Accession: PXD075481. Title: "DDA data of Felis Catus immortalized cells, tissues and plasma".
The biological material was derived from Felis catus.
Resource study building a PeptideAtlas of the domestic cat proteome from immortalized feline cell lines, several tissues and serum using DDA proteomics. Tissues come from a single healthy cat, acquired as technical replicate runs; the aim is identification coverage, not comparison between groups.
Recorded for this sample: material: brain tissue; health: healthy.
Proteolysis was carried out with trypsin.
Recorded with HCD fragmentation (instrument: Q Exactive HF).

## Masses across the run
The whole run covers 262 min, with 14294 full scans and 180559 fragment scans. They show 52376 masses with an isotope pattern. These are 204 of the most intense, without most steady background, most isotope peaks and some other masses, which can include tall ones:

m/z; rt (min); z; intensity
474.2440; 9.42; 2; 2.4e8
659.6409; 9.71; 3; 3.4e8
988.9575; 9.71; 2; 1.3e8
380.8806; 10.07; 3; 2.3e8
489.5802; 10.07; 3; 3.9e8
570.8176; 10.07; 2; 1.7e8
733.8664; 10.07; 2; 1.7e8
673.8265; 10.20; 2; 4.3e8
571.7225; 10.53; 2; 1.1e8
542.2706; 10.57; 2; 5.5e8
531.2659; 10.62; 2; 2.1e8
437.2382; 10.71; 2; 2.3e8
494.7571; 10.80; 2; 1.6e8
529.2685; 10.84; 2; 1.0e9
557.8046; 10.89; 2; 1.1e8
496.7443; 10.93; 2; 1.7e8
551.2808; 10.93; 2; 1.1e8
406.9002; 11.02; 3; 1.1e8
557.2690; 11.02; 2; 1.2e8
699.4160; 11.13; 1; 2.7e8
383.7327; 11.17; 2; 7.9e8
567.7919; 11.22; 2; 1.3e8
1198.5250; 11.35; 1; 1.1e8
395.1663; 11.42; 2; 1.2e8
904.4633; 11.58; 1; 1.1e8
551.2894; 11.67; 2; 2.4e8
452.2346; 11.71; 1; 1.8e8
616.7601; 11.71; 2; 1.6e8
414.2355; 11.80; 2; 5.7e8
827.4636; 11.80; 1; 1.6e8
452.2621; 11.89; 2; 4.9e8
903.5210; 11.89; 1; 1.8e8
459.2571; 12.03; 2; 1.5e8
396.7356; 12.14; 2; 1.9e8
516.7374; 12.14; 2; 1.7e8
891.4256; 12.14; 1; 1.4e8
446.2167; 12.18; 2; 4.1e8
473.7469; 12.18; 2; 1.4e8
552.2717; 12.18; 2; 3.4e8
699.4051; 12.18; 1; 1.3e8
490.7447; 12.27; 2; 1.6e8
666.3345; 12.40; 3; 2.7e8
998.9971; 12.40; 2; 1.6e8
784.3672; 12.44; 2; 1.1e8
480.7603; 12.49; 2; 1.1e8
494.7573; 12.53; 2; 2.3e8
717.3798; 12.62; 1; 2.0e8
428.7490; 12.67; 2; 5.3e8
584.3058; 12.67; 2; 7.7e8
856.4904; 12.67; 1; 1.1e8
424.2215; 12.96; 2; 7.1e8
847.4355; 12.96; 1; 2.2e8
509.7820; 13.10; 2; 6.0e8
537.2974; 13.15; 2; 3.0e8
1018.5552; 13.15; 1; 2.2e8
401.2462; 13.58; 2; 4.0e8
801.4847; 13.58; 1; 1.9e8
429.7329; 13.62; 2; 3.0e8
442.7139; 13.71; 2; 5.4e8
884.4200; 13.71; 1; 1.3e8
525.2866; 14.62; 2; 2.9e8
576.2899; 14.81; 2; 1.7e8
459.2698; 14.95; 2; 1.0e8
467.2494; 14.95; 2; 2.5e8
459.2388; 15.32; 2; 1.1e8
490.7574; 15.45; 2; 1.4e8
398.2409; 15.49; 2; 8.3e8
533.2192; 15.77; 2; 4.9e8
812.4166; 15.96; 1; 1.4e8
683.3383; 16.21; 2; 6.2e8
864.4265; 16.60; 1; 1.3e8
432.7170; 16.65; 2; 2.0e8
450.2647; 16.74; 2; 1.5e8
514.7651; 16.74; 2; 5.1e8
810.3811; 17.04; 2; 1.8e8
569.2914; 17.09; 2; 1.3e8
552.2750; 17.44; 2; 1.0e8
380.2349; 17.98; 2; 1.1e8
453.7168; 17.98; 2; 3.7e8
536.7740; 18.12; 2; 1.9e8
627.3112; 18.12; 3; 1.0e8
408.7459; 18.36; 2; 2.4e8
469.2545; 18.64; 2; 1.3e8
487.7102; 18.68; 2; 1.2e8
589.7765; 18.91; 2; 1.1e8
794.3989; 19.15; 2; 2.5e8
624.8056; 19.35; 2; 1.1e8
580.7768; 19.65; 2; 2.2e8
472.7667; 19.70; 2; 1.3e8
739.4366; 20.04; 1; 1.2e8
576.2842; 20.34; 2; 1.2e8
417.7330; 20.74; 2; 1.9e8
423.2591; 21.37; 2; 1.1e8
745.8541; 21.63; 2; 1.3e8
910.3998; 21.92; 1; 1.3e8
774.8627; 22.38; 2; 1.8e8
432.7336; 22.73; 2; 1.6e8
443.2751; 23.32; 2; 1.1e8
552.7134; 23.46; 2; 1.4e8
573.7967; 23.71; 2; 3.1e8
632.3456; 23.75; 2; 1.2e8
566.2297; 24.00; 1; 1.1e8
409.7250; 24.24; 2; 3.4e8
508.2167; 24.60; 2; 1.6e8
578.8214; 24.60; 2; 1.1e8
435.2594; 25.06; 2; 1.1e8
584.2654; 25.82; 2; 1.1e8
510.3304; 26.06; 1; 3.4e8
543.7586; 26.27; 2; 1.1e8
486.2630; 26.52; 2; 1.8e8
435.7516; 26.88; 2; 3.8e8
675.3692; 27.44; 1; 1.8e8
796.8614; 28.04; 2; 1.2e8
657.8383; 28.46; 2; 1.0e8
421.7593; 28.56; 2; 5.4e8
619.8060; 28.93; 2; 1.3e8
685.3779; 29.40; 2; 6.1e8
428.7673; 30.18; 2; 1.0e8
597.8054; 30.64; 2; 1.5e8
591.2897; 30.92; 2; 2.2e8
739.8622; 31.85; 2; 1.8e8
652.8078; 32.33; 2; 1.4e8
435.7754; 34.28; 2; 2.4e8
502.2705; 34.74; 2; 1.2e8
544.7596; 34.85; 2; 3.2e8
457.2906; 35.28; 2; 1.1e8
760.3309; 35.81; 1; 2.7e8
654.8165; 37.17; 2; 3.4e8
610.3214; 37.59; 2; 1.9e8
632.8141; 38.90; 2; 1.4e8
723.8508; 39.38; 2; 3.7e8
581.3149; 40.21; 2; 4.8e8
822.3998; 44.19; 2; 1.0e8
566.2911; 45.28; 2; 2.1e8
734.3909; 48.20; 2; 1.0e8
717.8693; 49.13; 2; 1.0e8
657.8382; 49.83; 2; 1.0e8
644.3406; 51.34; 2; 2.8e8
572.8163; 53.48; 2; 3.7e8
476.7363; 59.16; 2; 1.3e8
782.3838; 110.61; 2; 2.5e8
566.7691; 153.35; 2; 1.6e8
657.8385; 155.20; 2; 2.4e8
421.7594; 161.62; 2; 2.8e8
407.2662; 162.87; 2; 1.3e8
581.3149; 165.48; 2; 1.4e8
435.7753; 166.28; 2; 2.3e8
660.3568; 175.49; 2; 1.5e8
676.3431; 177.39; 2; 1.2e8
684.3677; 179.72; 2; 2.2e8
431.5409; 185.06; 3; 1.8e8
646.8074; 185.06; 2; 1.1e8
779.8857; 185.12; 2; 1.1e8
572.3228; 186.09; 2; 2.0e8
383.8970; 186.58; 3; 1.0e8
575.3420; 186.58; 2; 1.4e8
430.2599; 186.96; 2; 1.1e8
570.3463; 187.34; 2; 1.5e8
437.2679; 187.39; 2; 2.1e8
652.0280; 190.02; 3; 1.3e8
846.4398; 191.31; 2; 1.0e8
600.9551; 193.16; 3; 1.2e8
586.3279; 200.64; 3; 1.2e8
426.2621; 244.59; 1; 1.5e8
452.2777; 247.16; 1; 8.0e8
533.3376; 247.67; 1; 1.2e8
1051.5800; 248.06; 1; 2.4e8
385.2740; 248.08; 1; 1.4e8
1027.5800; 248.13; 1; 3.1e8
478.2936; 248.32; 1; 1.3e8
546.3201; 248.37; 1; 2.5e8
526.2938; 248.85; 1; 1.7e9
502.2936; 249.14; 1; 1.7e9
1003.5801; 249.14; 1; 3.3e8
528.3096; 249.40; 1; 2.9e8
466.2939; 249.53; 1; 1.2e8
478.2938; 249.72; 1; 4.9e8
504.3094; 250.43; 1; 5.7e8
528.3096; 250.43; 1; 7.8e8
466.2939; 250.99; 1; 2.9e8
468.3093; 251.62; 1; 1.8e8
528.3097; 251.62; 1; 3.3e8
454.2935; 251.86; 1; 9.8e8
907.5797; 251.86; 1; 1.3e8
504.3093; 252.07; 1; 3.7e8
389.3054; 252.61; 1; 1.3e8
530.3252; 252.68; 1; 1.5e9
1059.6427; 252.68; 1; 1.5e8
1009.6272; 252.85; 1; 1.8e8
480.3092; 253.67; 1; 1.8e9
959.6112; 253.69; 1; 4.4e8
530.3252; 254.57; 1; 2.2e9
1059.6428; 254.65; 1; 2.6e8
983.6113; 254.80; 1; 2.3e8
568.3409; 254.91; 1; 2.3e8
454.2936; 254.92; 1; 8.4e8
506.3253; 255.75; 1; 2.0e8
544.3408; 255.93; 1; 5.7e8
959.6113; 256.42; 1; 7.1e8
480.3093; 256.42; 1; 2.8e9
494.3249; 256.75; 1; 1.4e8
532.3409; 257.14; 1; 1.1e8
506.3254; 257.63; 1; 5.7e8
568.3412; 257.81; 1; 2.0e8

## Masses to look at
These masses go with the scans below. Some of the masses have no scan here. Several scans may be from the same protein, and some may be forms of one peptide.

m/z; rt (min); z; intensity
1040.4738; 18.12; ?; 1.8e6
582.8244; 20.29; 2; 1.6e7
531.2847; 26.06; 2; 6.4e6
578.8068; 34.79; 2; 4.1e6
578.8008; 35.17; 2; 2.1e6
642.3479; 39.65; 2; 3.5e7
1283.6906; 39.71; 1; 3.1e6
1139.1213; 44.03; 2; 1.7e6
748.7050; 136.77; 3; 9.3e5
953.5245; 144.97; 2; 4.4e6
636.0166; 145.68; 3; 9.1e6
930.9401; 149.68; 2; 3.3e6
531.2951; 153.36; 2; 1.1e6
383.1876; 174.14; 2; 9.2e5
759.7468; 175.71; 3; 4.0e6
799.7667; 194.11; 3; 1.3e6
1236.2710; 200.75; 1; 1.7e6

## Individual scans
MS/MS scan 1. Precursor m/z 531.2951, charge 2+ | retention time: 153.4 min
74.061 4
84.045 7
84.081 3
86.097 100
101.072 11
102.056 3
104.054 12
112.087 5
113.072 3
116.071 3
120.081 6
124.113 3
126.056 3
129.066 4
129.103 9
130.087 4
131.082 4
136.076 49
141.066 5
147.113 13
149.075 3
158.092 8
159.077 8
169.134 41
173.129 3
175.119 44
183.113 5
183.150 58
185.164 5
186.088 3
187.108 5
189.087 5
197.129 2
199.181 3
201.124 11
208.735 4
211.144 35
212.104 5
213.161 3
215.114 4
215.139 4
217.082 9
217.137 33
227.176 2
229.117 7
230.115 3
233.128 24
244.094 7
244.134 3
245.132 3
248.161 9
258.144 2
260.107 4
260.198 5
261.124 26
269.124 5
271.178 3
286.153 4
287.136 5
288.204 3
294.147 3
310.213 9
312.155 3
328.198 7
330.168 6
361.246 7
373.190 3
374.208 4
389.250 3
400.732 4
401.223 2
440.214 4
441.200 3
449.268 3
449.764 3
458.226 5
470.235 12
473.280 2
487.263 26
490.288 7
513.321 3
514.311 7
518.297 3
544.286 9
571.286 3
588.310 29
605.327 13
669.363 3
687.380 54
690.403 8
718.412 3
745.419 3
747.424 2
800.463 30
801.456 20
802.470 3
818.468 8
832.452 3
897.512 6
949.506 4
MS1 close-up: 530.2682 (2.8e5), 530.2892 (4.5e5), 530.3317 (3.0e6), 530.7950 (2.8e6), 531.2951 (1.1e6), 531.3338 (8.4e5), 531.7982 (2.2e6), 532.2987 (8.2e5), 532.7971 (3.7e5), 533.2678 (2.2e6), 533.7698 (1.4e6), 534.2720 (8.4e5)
Peaks accounted for: 175.12 [y1 +R], 288.20 [y2 +L], 389.25 [y3 +T], 518.30 [y4 +E], 605.33 [y5 +S], 718.41 [y6 +L], 832.45 [y7 +N], 159.08 [b2 +GT], 230.12 [b3 +A], 158.09 [y1-NH3], 271.18 [y2-NH3], 141.07 [b2-H2O], 212.10 [b3-H2O], 440.21 [b5-NH3], 131.08 [a2], 269.12 [internal-TAN-H2O], 287.14 [internal-TAN], 312.16 [internal-LSE-H2O], 330.17 [internal-LSE], 74.06 [Imm-T], 84.05 [Imm-E-H2O], 86.10 [Imm-L/I], 102.06 [Imm-E], 112.09 [Imm-R-NH3]
Top candidate: GTANLSETLR, very likely, 90% or YPIVTPSQR at M+1, long shot, 5%
More than one peptide fits the precursor and some of the fragments.
From: Ig-like domain-containing protein (SIRPA, A0ABI8ALJ4)
Apparently also in the isolation window: IMQTVEITK [z=2] - 147.11 [y1], 245.13 [b2], 248.16 [y2], 361.25 [y3], 373.19 [b3], 490.29 [y4], 690.40 [y6], 818.47 [y7], 949.51 [y8]

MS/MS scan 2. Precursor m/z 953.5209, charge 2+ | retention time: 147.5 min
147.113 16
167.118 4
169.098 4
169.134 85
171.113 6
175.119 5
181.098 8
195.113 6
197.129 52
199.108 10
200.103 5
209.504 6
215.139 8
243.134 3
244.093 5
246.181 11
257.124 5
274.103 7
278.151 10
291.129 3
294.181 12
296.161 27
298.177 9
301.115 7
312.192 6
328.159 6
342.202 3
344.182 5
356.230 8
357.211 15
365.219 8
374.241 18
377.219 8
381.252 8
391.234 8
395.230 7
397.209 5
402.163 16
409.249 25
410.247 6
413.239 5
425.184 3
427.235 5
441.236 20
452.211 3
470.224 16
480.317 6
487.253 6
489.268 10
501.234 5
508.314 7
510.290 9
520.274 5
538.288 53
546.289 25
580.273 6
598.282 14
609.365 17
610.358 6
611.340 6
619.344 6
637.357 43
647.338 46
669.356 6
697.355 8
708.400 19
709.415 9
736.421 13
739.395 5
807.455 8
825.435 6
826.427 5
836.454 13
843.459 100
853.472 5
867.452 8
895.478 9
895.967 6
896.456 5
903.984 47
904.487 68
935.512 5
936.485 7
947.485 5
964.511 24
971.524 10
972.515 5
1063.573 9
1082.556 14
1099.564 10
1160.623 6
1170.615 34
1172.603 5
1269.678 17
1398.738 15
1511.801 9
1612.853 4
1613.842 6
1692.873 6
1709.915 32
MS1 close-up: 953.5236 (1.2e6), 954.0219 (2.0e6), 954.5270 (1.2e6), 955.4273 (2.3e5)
Peaks accounted for: 147.11 [y1 +K], 246.18 [y2 +V], 374.24 [y3 +Q], 489.27 [y4 +D], 546.29 [y5 +G], 647.34 [y6 +T], 843.46 [y8 +PV], 971.52 [y9 +Q], 1099.56 [y10 +Q], 1170.62 [y11 +A], 1269.68 [y12 +V], 1398.74 [y13 +E], 1511.80 [y14 +L], 1612.85 [y15 +T], 1709.92 [y16 +P], 903.98 [y17^2 +P], 197.13 [b2 +VP], 294.18 [b3 +P], 395.23 [b4 +T], 508.31 [b5 +L], 637.36 [b6 +E], 736.42 [b7 +V], 807.46 [b8 +A], 935.51 [b9 +Q], 1063.57 [b10 +Q], 1160.62 [b11 +P], 356.23 [y3-H2O], 357.21 [y3-NH3], 825.44 [y8-H2O], 826.43 [y8-NH3], 1082.56 [y10-NH3], 1692.87 [y16-NH3], 895.48 [y17-NH3^2], 377.22 [b4-H2O], 619.34 [b6-H2O], 169.13 [a2], 480.32 [a5], 609.37 [a6], 167.12 [internal-PP-CO], 171.11 [internal-VA], 181.10 [internal-PT-H2O], 195.11 [internal-PP], 199.11 [internal-PT], 200.10 [internal-AQ], 215.14 [internal-TL], 243.13 [internal-LE], 244.09 [internal-DQ], 257.12 [internal-QQ], 274.10 [internal-TGD], 278.15 [internal-PPT-H2O], 296.16 [internal-PPT], 298.18 [internal-PVT], 301.12 [internal-GDQ], 312.19 [internal-PTL], 328.16 [internal-AQQ], 342.20 [internal-LEV], 344.18 [internal-TLE], 402.16 [internal-TGDQ], 413.24 [internal-LEVA], 441.24 [internal-PTLE], 470.22 [internal-PVTGD], 538.29 [internal-PPTLE], 598.28 [internal-PVTGDQ], 611.34 [internal-PTLEVA], 904.49 [y17^2 13C]
Top candidate: VPPTLEVAQQPVTGDQVK, near certain, 99%
From: Ig-like domain-containing protein (SIRPA, A0ABI8ALJ4)

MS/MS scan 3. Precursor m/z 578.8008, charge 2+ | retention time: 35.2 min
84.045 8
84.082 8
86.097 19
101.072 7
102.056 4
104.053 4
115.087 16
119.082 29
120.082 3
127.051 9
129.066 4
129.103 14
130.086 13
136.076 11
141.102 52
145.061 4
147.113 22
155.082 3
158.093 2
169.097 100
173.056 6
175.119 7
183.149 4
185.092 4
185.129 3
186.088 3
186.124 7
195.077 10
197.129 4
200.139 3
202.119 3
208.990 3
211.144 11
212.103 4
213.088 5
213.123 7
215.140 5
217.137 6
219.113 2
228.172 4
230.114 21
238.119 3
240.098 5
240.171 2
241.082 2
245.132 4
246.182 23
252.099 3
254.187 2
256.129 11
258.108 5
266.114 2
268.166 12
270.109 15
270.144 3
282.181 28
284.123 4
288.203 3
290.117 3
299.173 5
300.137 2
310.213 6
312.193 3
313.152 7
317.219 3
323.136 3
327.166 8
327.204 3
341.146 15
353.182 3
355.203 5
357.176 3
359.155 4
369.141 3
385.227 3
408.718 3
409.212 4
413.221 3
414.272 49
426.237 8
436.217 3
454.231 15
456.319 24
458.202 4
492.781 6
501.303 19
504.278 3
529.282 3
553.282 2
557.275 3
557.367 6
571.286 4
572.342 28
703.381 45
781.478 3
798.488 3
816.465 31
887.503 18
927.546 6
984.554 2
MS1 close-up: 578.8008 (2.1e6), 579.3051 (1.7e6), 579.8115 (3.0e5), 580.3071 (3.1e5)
Peaks accounted for: 147.11 [y1 +K], 246.18 [y2 +V], 317.22 [y3 +A], 414.27 [y4 +P], 501.30 [y5 +S], 572.34 [y6 +A], 703.38 [y7 +M], 816.47 [y8 +L], 887.50 [y9 +A], 984.55 [y10 +P], 492.78 [y10^2], 173.06 [b2 +GD], 270.11 [b3 +P], 341.15 [b4 +A], 454.23 [b5 +L], 129.10 [y1-H2O], 130.09 [y1-NH3], 228.17 [y2-H2O], 252.10 [b3-H2O], 323.14 [b4-H2O], 436.22 [b5-H2O], 145.06 [a2], 313.15 [a4], 426.24 [a5], 238.12 [internal-ASP-H2O], 256.13 [internal-ASP], 268.17 [internal-PAV], 282.18 [internal-PAL], 284.12 [internal-DPA], 290.12 [internal-MAS], 327.17 [internal-ASPA], 413.22 [internal-PALM], 84.08 [Imm-K-NH3], 86.10 [Imm-L/I], 104.05 [Imm-M]
Top candidate: GDPALMASPAVK, near certain, 99%
From: NAD(P)H-hydrate epimerase (NAXE, A0ABI7X533)

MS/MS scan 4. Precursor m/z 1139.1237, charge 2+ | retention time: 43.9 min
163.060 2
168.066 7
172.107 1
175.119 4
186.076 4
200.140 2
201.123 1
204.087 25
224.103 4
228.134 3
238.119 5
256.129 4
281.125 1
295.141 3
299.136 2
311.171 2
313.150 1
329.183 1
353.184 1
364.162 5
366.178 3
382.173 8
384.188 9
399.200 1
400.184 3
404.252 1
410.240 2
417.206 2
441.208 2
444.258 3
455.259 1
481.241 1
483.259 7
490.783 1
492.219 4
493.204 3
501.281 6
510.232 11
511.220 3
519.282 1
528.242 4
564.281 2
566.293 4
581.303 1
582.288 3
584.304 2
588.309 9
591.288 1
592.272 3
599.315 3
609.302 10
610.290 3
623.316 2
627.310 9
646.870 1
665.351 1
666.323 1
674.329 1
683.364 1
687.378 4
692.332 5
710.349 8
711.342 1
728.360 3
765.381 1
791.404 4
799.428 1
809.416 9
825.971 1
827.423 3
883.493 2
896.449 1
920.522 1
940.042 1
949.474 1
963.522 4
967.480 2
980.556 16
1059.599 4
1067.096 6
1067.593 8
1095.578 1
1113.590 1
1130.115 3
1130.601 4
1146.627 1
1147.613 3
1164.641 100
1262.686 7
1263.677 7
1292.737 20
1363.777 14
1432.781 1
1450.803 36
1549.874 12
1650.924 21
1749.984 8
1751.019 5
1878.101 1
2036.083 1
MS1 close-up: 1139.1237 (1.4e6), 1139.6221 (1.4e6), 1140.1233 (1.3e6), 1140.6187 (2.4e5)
Peaks accounted for: 175.12 [y1 +R], 444.26 [y4 +PTA], 501.28 [y5 +G], 588.31 [y6 +S], 687.38 [y7 +V], 883.49 [y9 +PV], 980.56 [y10 +P], 1067.59 [y11 +S], 1164.64 [y12 +P], 1292.74 [y13 +K], 646.87 [y13^2], 1363.78 [y14 +A], 1450.80 [y15 +S], 1549.87 [y16 +V], 1650.92 [y17 +T], 825.97 [y17^2], 1749.98 [y18 +V], 1067.10 [y22^2], 299.14 [b4], 400.18 [b5 +T], 528.24 [b6 +Q], 627.31 [b7 +V], 728.36 [b8 +T], 827.42 [b9 +V], 1113.59 [b12 +SAK], 963.52 [y10-NH3], 1146.63 [y12-H2O], 1147.61 [y12-NH3], 1432.78 [y15-H2O], 224.10 [b3-H2O], 281.13 [b4-H2O], 382.17 [b5-H2O], 510.23 [b6-H2O], 511.22 [b6-NH3], 609.30 [b7-H2O], 610.29 [b7-NH3], 710.35 [b8-H2O], 711.34 [b8-NH3], 809.42 [b9-H2O], 896.45 [b10-H2O], 967.48 [b11-H2O], 599.32 [a7], 799.43 [a9], 1130.12 [parent-H2O^2], 1130.60 [parent-NH3^2], 200.14 [internal-AK], 201.12 [internal-VT], 228.13 [internal-QV], 238.12 [internal-PGT-H2O], 256.13 [internal-PGT], 311.17 [internal-TQV-H2O], 313.15 [internal-GPGT], 329.18 [internal-TQV], 384.19 [internal-PGTQ], 410.24 [internal-KPSP], 483.26 [internal-PGTQV], 584.30 [internal-PGTQVT]
Top candidate: SGPGTQVTVSAKPSPPVVSGPTAR, near certain, 99%
From: Ig-like domain-containing protein (SIRPA, A0ABI8ALJ4)

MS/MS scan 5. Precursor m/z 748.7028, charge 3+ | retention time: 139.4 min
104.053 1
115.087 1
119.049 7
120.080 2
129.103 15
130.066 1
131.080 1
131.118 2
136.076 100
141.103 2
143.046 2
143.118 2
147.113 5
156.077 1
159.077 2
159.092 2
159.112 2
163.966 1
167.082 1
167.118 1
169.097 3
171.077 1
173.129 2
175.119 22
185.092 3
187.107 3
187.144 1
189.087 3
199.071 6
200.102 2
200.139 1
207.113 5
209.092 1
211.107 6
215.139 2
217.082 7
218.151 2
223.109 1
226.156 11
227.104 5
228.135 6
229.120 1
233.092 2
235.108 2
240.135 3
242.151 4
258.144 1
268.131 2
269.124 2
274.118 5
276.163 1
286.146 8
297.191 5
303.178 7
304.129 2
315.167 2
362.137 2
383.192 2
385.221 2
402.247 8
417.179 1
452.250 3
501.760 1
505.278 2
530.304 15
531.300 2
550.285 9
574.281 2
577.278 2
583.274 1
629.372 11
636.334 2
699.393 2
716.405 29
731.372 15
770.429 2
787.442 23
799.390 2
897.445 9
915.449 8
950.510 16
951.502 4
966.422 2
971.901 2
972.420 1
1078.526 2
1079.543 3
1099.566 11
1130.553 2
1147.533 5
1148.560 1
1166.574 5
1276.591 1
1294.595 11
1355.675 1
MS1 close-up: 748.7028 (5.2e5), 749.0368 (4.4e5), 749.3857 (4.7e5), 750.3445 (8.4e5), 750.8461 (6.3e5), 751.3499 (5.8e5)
Peaks accounted for: 175.12 [y1 +R], 303.18 [y2 +Q], 402.25 [y3 +V], 530.30 [y4 +Q], 629.37 [y5 +V], 716.41 [y6 +S], 787.44 [y7 +A], 950.51 [y8 +Y], 1079.54 [y9 +E], 1166.57 [y10 +S], 209.09 [b2 +(pyro)-QP], 505.28 [b5 +APK], 731.37 [b7 +PE], 915.45 [b9 +PS], 1078.53 [b10 +Y], 583.27 [b11^2 +S], 1294.60 [b12 +E], 385.22 [y3-NH3], 1148.56 [y10-H2O], 897.45 [b9-H2O], 1147.53 [b11-H2O], 574.28 [b11-H2O^2], 1276.59 [b12-H2O], 131.08 [internal-AS-CO], 141.10 [internal-PA-CO], 159.08 [internal-AS], 159.11 [internal-SV-CO], 167.08 [internal-PS-H2O], 169.10 [internal-PA], 185.09 [internal-PS], 187.11 [internal-SV], 189.09 [internal-SE-CO], 199.07 [internal-SE-H2O], 200.14 [internal-VQ-CO], 207.11 [internal-YA-CO], 217.08 [internal-SE], 226.16 [internal-PK], 227.10 [internal-PE], 228.14 [internal-VQ], 235.11 [internal-YA], 240.14 [internal-ASV-H2O], 258.14 [internal-ASV], 297.19 [internal-APK], 315.17 [internal-SVQ], 452.25 [internal-PKPE], 636.33 [internal-PKPEPS], 136.08 [Imm-Y]
Top candidate: (pyro)-QPAPKPEPSYSEYASVQVQR, near certain, 99%
From: Ig-like domain-containing protein (SIRPA, A0ABI8ALJ4)

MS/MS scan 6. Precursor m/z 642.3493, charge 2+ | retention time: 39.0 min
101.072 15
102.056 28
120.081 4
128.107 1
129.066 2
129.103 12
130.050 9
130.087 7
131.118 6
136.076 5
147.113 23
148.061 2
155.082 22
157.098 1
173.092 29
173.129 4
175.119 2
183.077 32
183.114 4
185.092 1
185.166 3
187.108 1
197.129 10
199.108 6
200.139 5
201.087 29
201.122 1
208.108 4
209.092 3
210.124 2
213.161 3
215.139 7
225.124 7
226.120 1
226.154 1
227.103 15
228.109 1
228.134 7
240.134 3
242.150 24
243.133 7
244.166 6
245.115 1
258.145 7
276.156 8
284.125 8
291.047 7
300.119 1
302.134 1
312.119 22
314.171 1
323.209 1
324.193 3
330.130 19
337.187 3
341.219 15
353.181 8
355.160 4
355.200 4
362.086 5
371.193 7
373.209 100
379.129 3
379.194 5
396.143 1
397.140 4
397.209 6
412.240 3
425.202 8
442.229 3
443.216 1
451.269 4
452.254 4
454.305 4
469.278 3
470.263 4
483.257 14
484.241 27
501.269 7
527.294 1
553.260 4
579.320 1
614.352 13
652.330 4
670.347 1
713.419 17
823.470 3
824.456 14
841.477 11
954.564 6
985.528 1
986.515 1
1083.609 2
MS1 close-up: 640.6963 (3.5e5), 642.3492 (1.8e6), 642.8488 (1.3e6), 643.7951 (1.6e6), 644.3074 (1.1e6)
Peaks accounted for: 147.11 [y1 +K], 276.16 [y2 +E], 373.21 [y3 +P], 501.27 [y4 +Q], 614.35 [y5 +I], 713.42 [y6 +V], 841.48 [y7 +Q], 954.56 [y8 +L], 1083.61 [y9 +E], 201.09 [b2 +EA], 330.13 [b3 +E], 443.22 [b4 +L], 670.35 [b6 +QV], 129.10 [y1-H2O], 130.09 [y1-NH3], 258.15 [y2-H2O], 355.20 [y3-H2O], 483.26 [y4-H2O], 484.24 [y4-NH3], 823.47 [y7-H2O], 824.46 [y7-NH3], 412.24 [y7-H2O^2], 469.28 [y8-NH3^2], 183.08 [b2-H2O], 312.12 [b3-H2O], 425.20 [b4-H2O], 553.26 [b5-H2O], 652.33 [b6-H2O], 102.06 [a1], 173.09 [a2], 302.13 [a3], 185.17 [internal-VI-CO], 199.11 [internal-PE-CO], 200.14 [internal-QV-CO], 209.09 [internal-PE-H2O], 213.16 [internal-VI], 215.14 [internal-EL-CO], 225.12 [internal-EL-H2O], 226.12 [internal-QP], 227.10 [internal-PE], 228.13 [internal-QV], 242.15 [internal-LQ], 243.13 [internal-EL], 314.17 [internal-AEL], 341.22 [internal-LQV], 353.18 [internal-ELQ-H2O], 355.16 [internal-QPE], 371.19 [internal-ELQ], 442.23 [internal-AELQ], 454.31 [internal-LQVI], 470.26 [internal-ELQV], 101.07 [Imm-Q]
Top candidate: EAELQVIQPEK, near certain, 99%
From: Ig-like domain-containing protein (SIRPA, A0ABI8ALJ4)

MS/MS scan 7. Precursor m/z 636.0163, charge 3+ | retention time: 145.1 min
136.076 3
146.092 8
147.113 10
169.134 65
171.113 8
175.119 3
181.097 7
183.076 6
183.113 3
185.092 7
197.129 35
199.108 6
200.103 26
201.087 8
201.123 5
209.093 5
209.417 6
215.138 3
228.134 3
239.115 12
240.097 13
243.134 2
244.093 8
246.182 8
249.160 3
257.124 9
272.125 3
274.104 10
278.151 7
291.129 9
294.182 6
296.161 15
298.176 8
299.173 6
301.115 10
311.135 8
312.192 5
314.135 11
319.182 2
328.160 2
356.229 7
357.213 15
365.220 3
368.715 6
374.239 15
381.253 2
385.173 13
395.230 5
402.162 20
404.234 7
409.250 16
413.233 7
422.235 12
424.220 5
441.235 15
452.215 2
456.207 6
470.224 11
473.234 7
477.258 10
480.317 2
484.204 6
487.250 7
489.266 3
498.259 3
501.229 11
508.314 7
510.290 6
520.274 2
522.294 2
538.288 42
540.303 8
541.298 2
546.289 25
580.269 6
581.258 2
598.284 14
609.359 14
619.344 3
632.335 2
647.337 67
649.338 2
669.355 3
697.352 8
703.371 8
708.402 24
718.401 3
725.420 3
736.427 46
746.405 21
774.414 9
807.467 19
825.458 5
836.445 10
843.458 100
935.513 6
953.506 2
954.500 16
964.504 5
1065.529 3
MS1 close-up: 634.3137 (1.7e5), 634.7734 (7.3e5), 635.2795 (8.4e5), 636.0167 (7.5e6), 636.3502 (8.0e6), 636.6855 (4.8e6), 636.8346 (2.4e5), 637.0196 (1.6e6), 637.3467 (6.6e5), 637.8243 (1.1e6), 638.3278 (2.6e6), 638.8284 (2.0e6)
Same neutral mass as scan 2, at another charge, but 2 min earlier. The peaks in common include scan 2's b9, y1, y2, y3, y4, y5, y6 and y8.
Peaks accounted for: 147.11 [y1 +K], 246.18 [y2 +V], 374.24 [y3 +Q], 489.27 [y4 +D], 546.29 [y5 +G], 647.34 [y6 +T], 746.41 [y7 +V], 843.46 [y8 +P], 422.24 [y8^2], 538.29 [y15^3], 197.13 [b2 +VP], 294.18 [b3 +P], 395.23 [b4 +T], 508.31 [b5 +L], 736.43 [b7 +EV], 807.47 [b8 +A], 935.51 [b9 +Q], 356.23 [y3-H2O], 357.21 [y3-NH3], 953.51 [y9-H2O], 477.26 [y9-H2O^2], 619.34 [b6-H2O], 169.13 [a2], 480.32 [a5], 171.11 [internal-VA], 181.10 [internal-PT-H2O], 183.11 [internal-VT-H2O], 199.11 [internal-PT], 200.10 [internal-AQ], 201.12 [internal-VT], 215.14 [internal-TL], 228.13 [internal-QV], 243.13 [internal-LE], 244.09 [internal-DQ], 257.12 [internal-QQ], 274.10 [internal-TGD], 278.15 [internal-PPT-H2O], 296.16 [internal-PPT], 298.18 [internal-PVT], 299.17 [internal-VAQ], 301.12 [internal-GDQ], 312.19 [internal-PTL], 328.16 [internal-AQQ], 402.16 [internal-TGDQ], 441.24 [internal-PTLE], 470.22 [internal-PVTGD], 540.30 [internal-PTLEV], 598.28 [internal-PVTGDQ]
Top candidate: VPPTLEVAQQPVTGDQVK, near certain, 99%
From: Ig-like domain-containing protein (SIRPA, A0ABI8ALJ4)

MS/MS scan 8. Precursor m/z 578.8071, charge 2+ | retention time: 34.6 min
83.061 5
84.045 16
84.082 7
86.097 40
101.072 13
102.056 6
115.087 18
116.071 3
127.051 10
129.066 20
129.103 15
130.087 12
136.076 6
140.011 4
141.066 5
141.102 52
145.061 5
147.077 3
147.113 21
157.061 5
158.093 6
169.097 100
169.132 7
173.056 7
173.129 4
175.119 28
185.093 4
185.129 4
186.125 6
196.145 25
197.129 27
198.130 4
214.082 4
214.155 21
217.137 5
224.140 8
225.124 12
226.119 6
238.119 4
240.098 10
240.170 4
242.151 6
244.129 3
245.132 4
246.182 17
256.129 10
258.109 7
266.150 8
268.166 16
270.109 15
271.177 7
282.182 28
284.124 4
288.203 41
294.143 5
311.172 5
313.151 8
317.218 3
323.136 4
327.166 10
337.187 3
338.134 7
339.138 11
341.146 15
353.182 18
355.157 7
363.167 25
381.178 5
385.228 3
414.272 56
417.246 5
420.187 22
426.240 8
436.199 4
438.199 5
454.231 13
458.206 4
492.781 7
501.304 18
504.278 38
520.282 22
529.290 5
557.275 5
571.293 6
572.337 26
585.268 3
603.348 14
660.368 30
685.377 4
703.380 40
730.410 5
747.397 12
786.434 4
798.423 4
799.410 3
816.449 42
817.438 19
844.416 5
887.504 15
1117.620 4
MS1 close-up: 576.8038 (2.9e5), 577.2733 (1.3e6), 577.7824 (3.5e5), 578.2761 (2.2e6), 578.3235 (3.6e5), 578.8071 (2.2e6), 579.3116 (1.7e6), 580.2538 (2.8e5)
Same precursor as scan 3. The peaks in common include that scan's y2, y3, y4, y5, y6, y7, y9 and y10^2.
Peaks accounted for: 147.11 [y1 +K], 246.18 [y2 +V], 317.22 [y3 +A], 414.27 [y4 +P], 501.30 [y5 +S], 572.34 [y6 +A], 703.38 [y7 +M], 887.50 [y9 +AL], 492.78 [y10^2 +P], 173.06 [b2 +GD], 270.11 [b3 +P], 341.15 [b4 +A], 454.23 [b5 +L], 585.27 [b6 +M], 129.10 [y1-H2O], 130.09 [y1-NH3], 685.38 [y7-H2O], 323.14 [b4-H2O], 145.06 [a2], 313.15 [a4], 557.28 [a6], 238.12 [internal-ASP-H2O], 256.13 [internal-ASP], 268.17 [internal-PAV], 282.18 [internal-PAL], 284.12 [internal-DPA], 327.17 [internal-ASPA], 571.29 [internal-PALMAS], 84.08 [Imm-K-NH3], 86.10 [Imm-L/I]
Top candidate: GDPALMASPAVK, near certain, 99%
From: NAD(P)H-hydrate epimerase (NAXE, A0ABI7X533)

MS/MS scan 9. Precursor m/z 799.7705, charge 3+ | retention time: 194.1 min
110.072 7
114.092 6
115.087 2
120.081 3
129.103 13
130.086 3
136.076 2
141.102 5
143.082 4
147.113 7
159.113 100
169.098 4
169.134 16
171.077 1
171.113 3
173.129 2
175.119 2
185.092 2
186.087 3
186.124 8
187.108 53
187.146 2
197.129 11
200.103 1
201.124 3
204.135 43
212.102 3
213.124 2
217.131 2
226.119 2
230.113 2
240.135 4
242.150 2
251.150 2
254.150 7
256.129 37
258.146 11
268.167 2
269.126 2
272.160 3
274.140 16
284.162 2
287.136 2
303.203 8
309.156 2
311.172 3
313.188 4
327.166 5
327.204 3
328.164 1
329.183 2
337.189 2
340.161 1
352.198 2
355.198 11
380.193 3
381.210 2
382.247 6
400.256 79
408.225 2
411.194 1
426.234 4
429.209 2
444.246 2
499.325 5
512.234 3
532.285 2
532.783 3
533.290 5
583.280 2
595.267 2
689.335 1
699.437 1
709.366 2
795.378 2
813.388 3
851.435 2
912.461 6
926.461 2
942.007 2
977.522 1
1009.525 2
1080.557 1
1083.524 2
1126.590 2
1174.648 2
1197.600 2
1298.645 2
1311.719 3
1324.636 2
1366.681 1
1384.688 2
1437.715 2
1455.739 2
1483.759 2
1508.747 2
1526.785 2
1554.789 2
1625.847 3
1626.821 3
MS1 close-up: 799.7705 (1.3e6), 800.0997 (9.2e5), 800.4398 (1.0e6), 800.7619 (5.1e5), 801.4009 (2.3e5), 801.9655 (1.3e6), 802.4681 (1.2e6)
Peaks accounted for: 147.11 [y1 +K], 204.14 [y2 +G], 303.20 [y3 +V], 400.26 [y4 +P], 499.33 [y5 +V], 699.44 [y7 +SL], 1174.65 [y11], 1311.72 [y12 +H], 942.01 [y18^2], 977.52 [y19^2 +A], 187.11 [b2 +SV], 274.14 [b3 +S], 444.25 [b5 +VA], 129.10 [y1-H2O], 130.09 [y1-NH3], 186.12 [y2-H2O], 382.25 [y4-H2O], 169.10 [b2-H2O], 256.13 [b3-H2O], 355.20 [b4-H2O], 426.23 [b5-H2O], 159.11 [a2], 115.09 [internal-AA-CO], 143.08 [internal-AA], 169.13 [internal-VP-CO], 171.11 [internal-VA], 173.13 [internal-SL-CO], 186.09 [internal-GQ], 197.13 [internal-VP], 200.10 [internal-AAG], 201.12 [internal-SL], 212.10 [internal-QT-H2O], 230.11 [internal-QT], 240.14 [internal-SVA-H2O], 242.15 [internal-VAA], 251.15 [internal-LH], 254.15 [internal-PVG], 258.15 [internal-SVA], 269.13 [internal-GQT-H2O], 287.14 [internal-GQT], 328.16 [internal-AAGQ], 329.18 [internal-SVAA], 352.20 [internal-TLH], 110.07 [Imm-H]
Top candidate: SVSVAAGQTATLHC(cam)TLTSLVPVGK, near certain, 99%
From: Ig-like domain-containing protein (SIRPA, A0ABI8ALJ4)

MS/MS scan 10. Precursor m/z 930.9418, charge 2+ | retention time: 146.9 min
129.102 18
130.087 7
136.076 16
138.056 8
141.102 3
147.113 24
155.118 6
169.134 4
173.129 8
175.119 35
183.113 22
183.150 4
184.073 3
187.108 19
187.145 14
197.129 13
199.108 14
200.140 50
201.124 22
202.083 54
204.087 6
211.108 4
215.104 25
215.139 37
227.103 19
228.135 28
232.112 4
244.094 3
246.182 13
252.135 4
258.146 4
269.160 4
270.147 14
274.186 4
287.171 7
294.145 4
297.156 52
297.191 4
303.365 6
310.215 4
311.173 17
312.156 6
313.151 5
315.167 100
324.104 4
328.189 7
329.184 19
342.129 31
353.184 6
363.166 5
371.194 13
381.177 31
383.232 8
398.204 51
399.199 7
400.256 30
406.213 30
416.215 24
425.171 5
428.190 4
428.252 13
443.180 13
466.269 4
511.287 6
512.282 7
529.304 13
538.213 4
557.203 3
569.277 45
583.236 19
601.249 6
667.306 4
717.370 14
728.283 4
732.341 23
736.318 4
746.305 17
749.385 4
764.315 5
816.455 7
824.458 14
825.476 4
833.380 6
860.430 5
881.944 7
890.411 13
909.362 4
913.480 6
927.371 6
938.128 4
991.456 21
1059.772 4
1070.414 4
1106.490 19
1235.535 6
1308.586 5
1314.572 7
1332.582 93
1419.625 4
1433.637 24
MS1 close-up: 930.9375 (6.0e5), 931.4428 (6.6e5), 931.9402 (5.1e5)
Peaks accounted for: 147.11 [y1 +K], 246.18 [y2 +V], 406.21 [y3 +C(cam)], 569.28 [y4 +Y], 732.34 [y5 +Y], 833.38 [y6 +T], 890.41 [y7 +G], 991.46 [y8 +T], 1106.49 [y9 +D], 1235.54 [y10 +E], 1332.58 [y11 +P], 1433.64 [y12 +T], 201.12 [b2 +IS], 315.17 [b3 +N], 428.25 [b4 +I], 529.30 [b5 +T], 129.10 [y1-H2O], 130.09 [y1-NH3], 1314.57 [y11-H2O], 183.11 [b2-H2O], 297.16 [b3-H2O], 511.29 [b5-H2O], 173.13 [a2], 287.17 [a3], 400.26 [a4], 184.07 [internal-SN-H2O], 187.15 [internal-IT-CO], 197.13 [internal-IT-H2O], 199.11 [internal-TP], 200.14 [internal-NI-CO], 202.08 [internal-SN], 215.14 [internal-IT], 227.10 [internal-PE], 228.14 [internal-NI], 311.17 [internal-NIT-H2O], 324.10 [internal-YC(cam)], 329.18 [internal-NIT], 342.13 [internal-PED], 416.22 [internal-SNIT], 443.18 [internal-TPED], 601.25 [internal-PEDTGT], 136.08 [Imm-Y]
Top candidate: ISNITPEDTGTYYC(cam)VK, near certain, 99%
From: Ig-like domain-containing protein (SIRPA, A0ABI8ALJ4)

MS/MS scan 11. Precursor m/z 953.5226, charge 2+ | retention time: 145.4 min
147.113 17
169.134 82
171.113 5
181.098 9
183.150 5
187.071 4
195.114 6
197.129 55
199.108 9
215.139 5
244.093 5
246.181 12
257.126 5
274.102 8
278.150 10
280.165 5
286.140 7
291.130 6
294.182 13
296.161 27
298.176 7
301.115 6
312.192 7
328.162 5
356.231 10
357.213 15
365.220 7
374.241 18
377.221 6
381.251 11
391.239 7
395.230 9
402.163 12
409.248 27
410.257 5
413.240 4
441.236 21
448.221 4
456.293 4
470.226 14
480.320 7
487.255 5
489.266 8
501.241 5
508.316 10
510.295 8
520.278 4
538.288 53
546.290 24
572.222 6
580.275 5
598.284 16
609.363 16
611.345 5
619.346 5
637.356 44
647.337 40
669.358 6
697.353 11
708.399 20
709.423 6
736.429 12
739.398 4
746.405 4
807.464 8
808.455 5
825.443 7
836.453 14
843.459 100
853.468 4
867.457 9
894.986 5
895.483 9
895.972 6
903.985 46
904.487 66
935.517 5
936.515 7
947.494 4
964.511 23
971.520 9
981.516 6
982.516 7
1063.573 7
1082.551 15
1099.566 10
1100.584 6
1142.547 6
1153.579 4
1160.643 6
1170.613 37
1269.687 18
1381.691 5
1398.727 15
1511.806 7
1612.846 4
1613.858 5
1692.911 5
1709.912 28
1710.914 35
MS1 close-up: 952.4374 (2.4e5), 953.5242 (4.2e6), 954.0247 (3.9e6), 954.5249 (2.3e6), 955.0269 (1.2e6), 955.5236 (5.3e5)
The same precursor as scan 2, but 2 min earlier. Recurring here: that scan's y10, y11, y12, y13, y14, y15, y16 and y17^2.
Peaks accounted for: 147.11 [y1 +K], 246.18 [y2 +V], 374.24 [y3 +Q], 489.27 [y4 +D], 546.29 [y5 +G], 647.34 [y6 +T], 746.41 [y7 +V], 843.46 [y8 +P], 971.52 [y9 +Q], 1099.57 [y10 +Q], 1170.61 [y11 +A], 1269.69 [y12 +V], 1398.73 [y13 +E], 1511.81 [y14 +L], 1612.85 [y15 +T], 1709.91 [y16 +P], 903.99 [y17^2 +P], 197.13 [b2 +VP], 294.18 [b3 +P], 395.23 [b4 +T], 508.32 [b5 +L], 637.36 [b6 +E], 736.43 [b7 +V], 807.46 [b8 +A], 935.52 [b9 +Q], 1063.57 [b10 +Q], 1160.64 [b11 +P], 356.23 [y3-H2O], 357.21 [y3-NH3], 825.44 [y8-H2O], 1082.55 [y10-NH3], 1153.58 [y11-NH3], 1381.69 [y13-NH3], 894.99 [y17-H2O^2], 377.22 [b4-H2O], 619.35 [b6-H2O], 169.13 [a2], 480.32 [a5], 609.36 [a6], 171.11 [internal-VA], 181.10 [internal-PT-H2O], 195.11 [internal-PP], 199.11 [internal-PT], 215.14 [internal-TL], 244.09 [internal-DQ], 257.13 [internal-QQ], 274.10 [internal-TGD], 278.15 [internal-PPT-H2O], 280.17 [internal-PVT-H2O], 296.16 [internal-PPT], 298.18 [internal-PVT], 301.12 [internal-GDQ], 312.19 [internal-PTL], 328.16 [internal-AQQ], 402.16 [internal-TGDQ], 409.25 [internal-PPTL], 413.24 [internal-LEVA], 441.24 [internal-PTLE], 470.23 [internal-PVTGD], 538.29 [internal-PPTLE], 598.28 [internal-PVTGDQ], 611.35 [internal-PTLEVA], 895.48 [y17-H2O^2 13C], 904.49 [y17^2 13C], 1613.86 [y15 13C], 1710.91 [y16 13C]
Top candidate: VPPTLEVAQQPVTGDQVK, near certain, 99%
From: Ig-like domain-containing protein (SIRPA, A0ABI8ALJ4)

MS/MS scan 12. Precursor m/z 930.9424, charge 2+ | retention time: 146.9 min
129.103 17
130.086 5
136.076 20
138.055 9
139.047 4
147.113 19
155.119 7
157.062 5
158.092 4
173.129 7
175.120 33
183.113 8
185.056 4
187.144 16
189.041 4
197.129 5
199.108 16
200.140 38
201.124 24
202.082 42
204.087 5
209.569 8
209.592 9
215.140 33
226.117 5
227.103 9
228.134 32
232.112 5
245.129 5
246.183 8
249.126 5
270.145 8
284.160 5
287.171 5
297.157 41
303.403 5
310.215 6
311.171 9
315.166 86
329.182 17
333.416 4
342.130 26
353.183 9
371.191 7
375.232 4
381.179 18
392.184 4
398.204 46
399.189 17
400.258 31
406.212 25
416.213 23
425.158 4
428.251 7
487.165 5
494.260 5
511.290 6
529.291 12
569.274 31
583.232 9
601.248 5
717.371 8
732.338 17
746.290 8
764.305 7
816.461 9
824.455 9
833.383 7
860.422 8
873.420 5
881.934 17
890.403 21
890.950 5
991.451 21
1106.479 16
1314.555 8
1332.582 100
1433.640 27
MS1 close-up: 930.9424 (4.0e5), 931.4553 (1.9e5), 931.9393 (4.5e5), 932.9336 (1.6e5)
Same precursor as scan 10 and at about the same time. Recurring here: scan 10's y4, y5, y6, y7, y8, y9, y11 and y12.
Peaks accounted for: 147.11 [y1 +K], 246.18 [y2 +V], 406.21 [y3 +C(cam)], 569.27 [y4 +Y], 732.34 [y5 +Y], 833.38 [y6 +T], 890.40 [y7 +G], 991.45 [y8 +T], 1106.48 [y9 +D], 1332.58 [y11 +PE], 1433.64 [y12 +T], 201.12 [b2 +IS], 315.17 [b3 +N], 428.25 [b4 +I], 529.29 [b5 +T], 129.10 [y1-H2O], 130.09 [y1-NH3], 1314.56 [y11-H2O], 183.11 [b2-H2O], 297.16 [b3-H2O], 511.29 [b5-H2O], 173.13 [a2], 287.17 [a3], 400.26 [a4], 187.14 [internal-IT-CO], 197.13 [internal-IT-H2O], 199.11 [internal-TP], 200.14 [internal-NI-CO], 202.08 [internal-SN], 215.14 [internal-IT], 227.10 [internal-PE], 228.13 [internal-NI], 311.17 [internal-NIT-H2O], 329.18 [internal-NIT], 342.13 [internal-PED], 416.21 [internal-SNIT], 487.17 [internal-YYC(cam)], 601.25 [internal-PEDTGT], 136.08 [Imm-Y]
Top candidate: ISNITPEDTGTYYC(cam)VK, near certain, 99%
From: Ig-like domain-containing protein (SIRPA, A0ABI8ALJ4)

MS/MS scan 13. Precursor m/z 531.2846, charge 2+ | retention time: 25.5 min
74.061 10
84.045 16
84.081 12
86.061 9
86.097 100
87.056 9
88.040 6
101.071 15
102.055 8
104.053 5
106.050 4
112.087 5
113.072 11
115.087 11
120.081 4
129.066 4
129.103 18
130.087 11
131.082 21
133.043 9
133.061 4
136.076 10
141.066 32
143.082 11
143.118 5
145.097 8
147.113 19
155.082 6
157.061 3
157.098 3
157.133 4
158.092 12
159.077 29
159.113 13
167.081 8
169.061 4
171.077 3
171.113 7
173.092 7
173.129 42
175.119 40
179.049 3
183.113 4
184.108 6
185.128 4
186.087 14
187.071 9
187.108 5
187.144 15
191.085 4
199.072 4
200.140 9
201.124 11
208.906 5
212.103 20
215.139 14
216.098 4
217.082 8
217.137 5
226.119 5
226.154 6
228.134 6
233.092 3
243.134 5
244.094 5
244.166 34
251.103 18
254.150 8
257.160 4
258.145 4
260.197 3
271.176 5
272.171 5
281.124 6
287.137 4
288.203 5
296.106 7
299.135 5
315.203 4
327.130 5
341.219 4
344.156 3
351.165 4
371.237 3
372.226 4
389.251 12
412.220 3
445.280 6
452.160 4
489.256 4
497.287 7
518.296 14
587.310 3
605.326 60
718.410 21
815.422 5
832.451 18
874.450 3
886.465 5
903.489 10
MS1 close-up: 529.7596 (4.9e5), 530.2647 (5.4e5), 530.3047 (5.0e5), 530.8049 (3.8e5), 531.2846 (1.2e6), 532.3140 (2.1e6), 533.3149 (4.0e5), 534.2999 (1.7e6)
Same precursor as scan 1, but 128 min earlier. Shared peaks include scan 1's b2, y1, y2, y3, y4, y5, y6 and y7.
Peaks accounted for: 175.12 [y1 +R], 288.20 [y2 +L], 389.25 [y3 +T], 518.30 [y4 +E], 605.33 [y5 +S], 718.41 [y6 +L], 832.45 [y7 +N], 903.49 [y8 +A], 159.08 [b2 +GT], 344.16 [b4 +AN], 158.09 [y1-NH3], 271.18 [y2-NH3], 371.24 [y3-H2O], 372.23 [y3-NH3], 587.31 [y5-H2O], 815.42 [y7-NH3], 886.47 [y8-NH3], 141.07 [b2-H2O], 212.10 [b3-H2O], 327.13 [b4-NH3], 131.08 [a2], 145.10 [internal-TA-CO], 155.08 [internal-TA-H2O], 173.09 [internal-TA], 173.13 [internal-LS-CO], 183.11 [internal-LS-H2O], 186.09 [internal-AN], 187.14 [internal-TL-CO], 199.07 [internal-SE-H2O], 200.14 [internal-NL-CO], 201.12 [internal-LS], 215.14 [internal-TL], 217.08 [internal-SE], 228.13 [internal-NL], 287.14 [internal-TAN], 74.06 [Imm-T], 84.05 [Imm-E-H2O], 86.10 [Imm-L/I], 87.06 [Imm-N], 102.06 [Imm-E], 112.09 [Imm-R-NH3]
Top candidate: GTANLSETLR, near certain, 99%
From: Ig-like domain-containing protein (SIRPA, A0ABI8ALJ4)

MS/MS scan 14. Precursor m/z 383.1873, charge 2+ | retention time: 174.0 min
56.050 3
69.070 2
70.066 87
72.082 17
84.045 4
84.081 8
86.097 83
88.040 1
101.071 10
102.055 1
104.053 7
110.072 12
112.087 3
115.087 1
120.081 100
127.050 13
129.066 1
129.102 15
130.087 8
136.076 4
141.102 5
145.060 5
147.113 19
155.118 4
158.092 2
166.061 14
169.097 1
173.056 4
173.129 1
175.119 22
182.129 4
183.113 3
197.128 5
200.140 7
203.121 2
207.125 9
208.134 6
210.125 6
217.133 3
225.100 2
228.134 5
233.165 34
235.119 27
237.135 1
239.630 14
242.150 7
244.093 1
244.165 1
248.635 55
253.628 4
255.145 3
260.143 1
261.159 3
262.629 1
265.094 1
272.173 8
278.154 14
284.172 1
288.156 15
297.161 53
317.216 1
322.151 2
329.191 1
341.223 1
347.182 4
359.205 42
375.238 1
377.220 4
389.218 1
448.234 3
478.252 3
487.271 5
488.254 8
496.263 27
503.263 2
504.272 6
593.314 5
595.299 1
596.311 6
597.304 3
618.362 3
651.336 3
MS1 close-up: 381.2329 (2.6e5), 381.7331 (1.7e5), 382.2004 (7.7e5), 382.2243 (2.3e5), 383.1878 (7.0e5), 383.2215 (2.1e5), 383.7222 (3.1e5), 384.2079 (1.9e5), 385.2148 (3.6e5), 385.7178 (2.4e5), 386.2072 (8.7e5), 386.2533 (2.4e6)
Peaks accounted for: 175.12 [y1 +R], 272.17 [y2 +P], 359.21 [y3 +S], 496.26 [y4 +H], 248.64 [y4^2], 593.31 [y5 +P], 297.16 [y5^2], 173.06 [b2 +GD], 158.09 [y1-NH3], 255.15 [y2-NH3], 478.25 [y4-H2O], 239.63 [y4-H2O^2], 288.16 [y5-H2O^2], 145.06 [a2], 207.13 [internal-PH-CO], 225.10 [internal-HS], 235.12 [internal-PH], 322.15 [internal-PHS], 70.07 [Imm-P], 88.04 [Imm-D], 110.07 [Imm-H], 112.09 [Imm-R-NH3]
Top candidate: GDPHSPR, near certain, 98%
From: Ig-like domain-containing protein (SIRPA, A0ABI8ALJ4)

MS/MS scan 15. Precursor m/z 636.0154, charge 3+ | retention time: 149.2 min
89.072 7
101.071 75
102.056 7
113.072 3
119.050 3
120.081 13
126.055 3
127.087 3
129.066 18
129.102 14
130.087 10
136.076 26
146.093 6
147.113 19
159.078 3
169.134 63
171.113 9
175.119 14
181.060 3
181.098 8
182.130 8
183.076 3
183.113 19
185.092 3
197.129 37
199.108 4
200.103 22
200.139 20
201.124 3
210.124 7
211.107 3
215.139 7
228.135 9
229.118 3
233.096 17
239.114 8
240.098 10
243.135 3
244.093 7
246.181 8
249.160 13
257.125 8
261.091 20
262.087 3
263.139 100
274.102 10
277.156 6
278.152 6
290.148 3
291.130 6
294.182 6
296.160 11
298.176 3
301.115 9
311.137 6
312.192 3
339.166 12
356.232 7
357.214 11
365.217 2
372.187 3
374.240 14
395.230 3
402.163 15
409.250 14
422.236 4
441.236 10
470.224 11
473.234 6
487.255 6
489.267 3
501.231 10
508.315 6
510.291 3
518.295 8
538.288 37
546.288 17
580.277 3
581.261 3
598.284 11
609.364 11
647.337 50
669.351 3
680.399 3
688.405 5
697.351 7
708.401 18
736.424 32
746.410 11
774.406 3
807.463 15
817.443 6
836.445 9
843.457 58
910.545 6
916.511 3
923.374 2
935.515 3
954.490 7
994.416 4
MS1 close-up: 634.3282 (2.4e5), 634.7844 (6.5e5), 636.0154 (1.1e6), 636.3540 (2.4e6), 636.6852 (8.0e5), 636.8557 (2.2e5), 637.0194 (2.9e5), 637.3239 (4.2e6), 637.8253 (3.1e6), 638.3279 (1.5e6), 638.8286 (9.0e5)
Same precursor as scan 7, but 4 min later. The peaks in common include that scan's y3, y4, y5, y6, y7, y8, y8^2 and y15^3.
Peaks accounted for: 147.11 [y1 +K], 246.18 [y2 +V], 374.24 [y3 +Q], 489.27 [y4 +D], 546.29 [y5 +G], 647.34 [y6 +T], 746.41 [y7 +V], 843.46 [y8 +P], 422.24 [y8^2], 538.29 [y15^3], 197.13 [b2 +VP], 294.18 [b3 +P], 395.23 [b4 +T], 508.32 [b5 +L], 736.42 [b7 +EV], 807.46 [b8 +A], 935.52 [b9 +Q], 129.10 [y1-H2O], 130.09 [y1-NH3], 356.23 [y3-H2O], 357.21 [y3-NH3], 954.49 [y9-NH3], 169.13 [a2], 274.10 [internal-TGD], 278.15 [internal-PPT-H2O], 296.16 [internal-PPT], 298.18 [internal-PVT], 301.12 [internal-GDQ], 312.19 [internal-PTL], 402.16 [internal-TGDQ], 441.24 [internal-PTLE], 470.22 [internal-PVTGD], 598.28 [internal-PVTGDQ], 101.07 [Imm-Q], 102.06 [Imm-E]
Top candidate: VPPTLEVAQQPVTGDQVK, near certain, 99%
From: Ig-like domain-containing protein (SIRPA, A0ABI8ALJ4)
Apparently also in the isolation window: QVQVEGLSGNIK [z=2] - 228.14 [b2], 518.30 [y5], 688.41 [y7], 817.44 [y8], 916.51 [y9]

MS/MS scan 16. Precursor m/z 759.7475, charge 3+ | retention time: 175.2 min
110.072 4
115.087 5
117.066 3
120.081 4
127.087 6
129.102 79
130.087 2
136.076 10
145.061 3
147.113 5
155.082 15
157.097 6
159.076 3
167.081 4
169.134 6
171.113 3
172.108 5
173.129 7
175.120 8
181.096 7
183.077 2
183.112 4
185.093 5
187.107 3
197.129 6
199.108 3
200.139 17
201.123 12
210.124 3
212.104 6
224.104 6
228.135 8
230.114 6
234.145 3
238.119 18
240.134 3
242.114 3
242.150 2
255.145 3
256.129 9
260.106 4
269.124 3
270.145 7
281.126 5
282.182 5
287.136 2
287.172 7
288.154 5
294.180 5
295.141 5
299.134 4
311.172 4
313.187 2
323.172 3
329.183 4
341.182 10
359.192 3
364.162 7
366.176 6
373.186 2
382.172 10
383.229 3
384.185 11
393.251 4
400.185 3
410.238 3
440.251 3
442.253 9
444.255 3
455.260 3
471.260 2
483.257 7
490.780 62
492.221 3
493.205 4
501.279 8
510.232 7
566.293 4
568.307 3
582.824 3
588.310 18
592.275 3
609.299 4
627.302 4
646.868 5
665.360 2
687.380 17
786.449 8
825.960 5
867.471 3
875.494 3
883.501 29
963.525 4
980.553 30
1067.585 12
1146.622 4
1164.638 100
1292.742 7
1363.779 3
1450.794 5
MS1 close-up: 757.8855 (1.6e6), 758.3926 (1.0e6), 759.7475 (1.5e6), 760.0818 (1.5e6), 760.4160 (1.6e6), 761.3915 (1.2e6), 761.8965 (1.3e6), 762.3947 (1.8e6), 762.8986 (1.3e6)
Same neutral mass as scan 4, in a different charge state, but 131 min later. The peaks in common include scan 4's y10, y11, y12, y13, y13^2, y14, y15 and y17^2.
Peaks accounted for: 175.12 [y1 +R], 444.26 [y4 +PTA], 501.28 [y5 +G], 588.31 [y6 +S], 687.38 [y7 +V], 786.45 [y8 +V], 883.50 [y9 +P], 442.25 [y9^2], 980.55 [y10 +P], 490.78 [y10^2], 1067.59 [y11 +S], 1164.64 [y12 +P], 582.82 [y12^2], 1292.74 [y13 +K], 646.87 [y13^2], 1363.78 [y14 +A], 1450.79 [y15 +S], 825.96 [y17^2 +TV], 875.49 [y18^2 +V], 145.06 [b2 +SG], 242.11 [b3 +P], 299.13 [b4 +G], 400.19 [b5 +T], 627.30 [b7 +QV], 963.53 [y10-NH3], 1146.62 [y12-H2O], 224.10 [b3-H2O], 281.13 [b4-H2O], 382.17 [b5-H2O], 510.23 [b6-H2O], 609.30 [b7-H2O], 117.07 [a2], 127.09 [internal-GP-CO], 155.08 [internal-GP], 157.10 [internal-PS-CO], 159.08 [internal-GT], 167.08 [internal-PS-H2O], 169.13 [internal-PV-CO], 171.11 [internal-PT-CO], 173.13 [internal-VT-CO], 181.10 [internal-PT-H2O], 183.11 [internal-VT-H2O], 185.09 [internal-PS], 187.11 [internal-VS], 197.13 [internal-PV], 199.11 [internal-PT], 200.14 [internal-AK], 201.12 [internal-VT], 212.10 [internal-GPG], 228.14 [internal-QV], 230.11 [internal-TQ], 238.12 [internal-PGT-H2O], 256.13 [internal-PGT], 269.12 [internal-GTQ-H2O], 270.15 [internal-PTA], 287.14 [internal-GTQ], 287.17 [internal-SAK], 288.15 [internal-TVS], 294.18 [internal-PPV], 311.17 [internal-TQV-H2O], 313.19 [internal-KPS], 329.18 [internal-TQV], 341.18 [internal-VSGP], 359.19 [internal-TVSA], 383.23 [internal-PVVS], 393.25 [internal-PPVV], 410.24 [internal-KPSP], 440.25 [internal-PVVSG], 483.26 [internal-PGTQV]
Top candidate: SGPGTQVTVSAKPSPPVVSGPTAR, near certain, 99%
From: Ig-like domain-containing protein (SIRPA, A0ABI8ALJ4)

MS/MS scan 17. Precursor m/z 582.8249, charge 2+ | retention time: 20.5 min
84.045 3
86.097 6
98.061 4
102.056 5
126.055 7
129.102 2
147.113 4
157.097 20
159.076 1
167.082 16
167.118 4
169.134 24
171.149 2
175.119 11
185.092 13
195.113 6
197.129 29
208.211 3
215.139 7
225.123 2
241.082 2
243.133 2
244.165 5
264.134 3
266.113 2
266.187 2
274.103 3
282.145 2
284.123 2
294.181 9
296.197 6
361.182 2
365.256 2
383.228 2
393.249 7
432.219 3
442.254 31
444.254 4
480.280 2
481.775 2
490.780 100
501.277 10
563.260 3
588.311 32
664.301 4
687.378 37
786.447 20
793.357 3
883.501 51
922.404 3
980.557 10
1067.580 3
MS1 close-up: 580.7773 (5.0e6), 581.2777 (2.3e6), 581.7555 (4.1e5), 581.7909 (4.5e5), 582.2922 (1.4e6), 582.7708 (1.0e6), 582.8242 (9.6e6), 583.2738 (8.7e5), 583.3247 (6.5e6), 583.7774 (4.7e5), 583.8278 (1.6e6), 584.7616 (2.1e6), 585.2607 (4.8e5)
Relative to scan 16, the neutral mass is about 1112.59 Da lighter. The peaks in common include that scan's y6, y7, y8, y9, y9^2, y10, y10^2 and y11.
Peaks accounted for: 175.12 [y1 +R], 444.25 [y4 +PTA], 501.28 [y5 +G], 588.31 [y6 +S], 687.38 [y7 +V], 786.45 [y8 +V], 883.50 [y9 +P], 442.25 [y9^2], 980.56 [y10 +P], 490.78 [y10^2], 1067.58 [y11 +S], 185.09 [b2 +PS], 282.15 [b3 +P], 481.78 [y10-H2O^2], 167.08 [b2-H2O], 264.13 [b3-H2O], 157.10 [a2], 167.12 [internal-PP-CO], 169.13 [internal-PV-CO], 195.11 [internal-PP], 197.13 [internal-PV], 294.18 [internal-PPV], 296.20 [internal-PVV], 383.23 [internal-PVVS], 393.25 [internal-PPVV], 480.28 [internal-PPVVS]
Top candidate: PSPPVVSGPTAR, near certain, 99%
From: Ig-like domain-containing protein (SIRPA, A0ABI8ALJ4)

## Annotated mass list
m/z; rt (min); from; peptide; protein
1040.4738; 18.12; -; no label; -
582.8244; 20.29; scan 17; PSPPVVSGPTAR; SIRPA
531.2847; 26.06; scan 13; GTANLSETLR; SIRPA
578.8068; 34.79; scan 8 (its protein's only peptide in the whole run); GDPALMASPAVK; NAXE (rests on one peptide)
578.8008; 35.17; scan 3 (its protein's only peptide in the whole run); GDPALMASPAVK; NAXE (rests on one peptide)
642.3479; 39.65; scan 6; EAELQVIQPEK; SIRPA
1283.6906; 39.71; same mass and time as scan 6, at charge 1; EAELQVIQPEK; SIRPA
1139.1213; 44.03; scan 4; SGPGTQVTVSAKPSPPVVSGPTAR; SIRPA
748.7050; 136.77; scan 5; (pyro)-QPAPKPEPSYSEYASVQVQR; SIRPA
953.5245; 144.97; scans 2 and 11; VPPTLEVAQQPVTGDQVK; SIRPA
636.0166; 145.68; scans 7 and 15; VPPTLEVAQQPVTGDQVK; SIRPA
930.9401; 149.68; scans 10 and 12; ISNITPEDTGTYYC(cam)VK; SIRPA
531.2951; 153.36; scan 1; GTANLSETLR; SIRPA
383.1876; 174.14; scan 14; GDPHSPR; SIRPA
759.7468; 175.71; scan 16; SGPGTQVTVSAKPSPPVVSGPTAR; SIRPA
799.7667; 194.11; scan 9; SVSVAAGQTATLHC(cam)TLTSLVPVGK; SIRPA
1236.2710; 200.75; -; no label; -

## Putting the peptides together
- Scans 1, 2, 4, 5, 6, 7, 9, 10, 11, 12, 13, 14, 15, 16 and 17: 9 peptides of Ig-like domain-containing protein (SIRPA, A0ABI8ALJ4). These scans cover residues 31-65, 84-90, 109-124, 136-159, 243-270 and 493-512 of its 513 residues.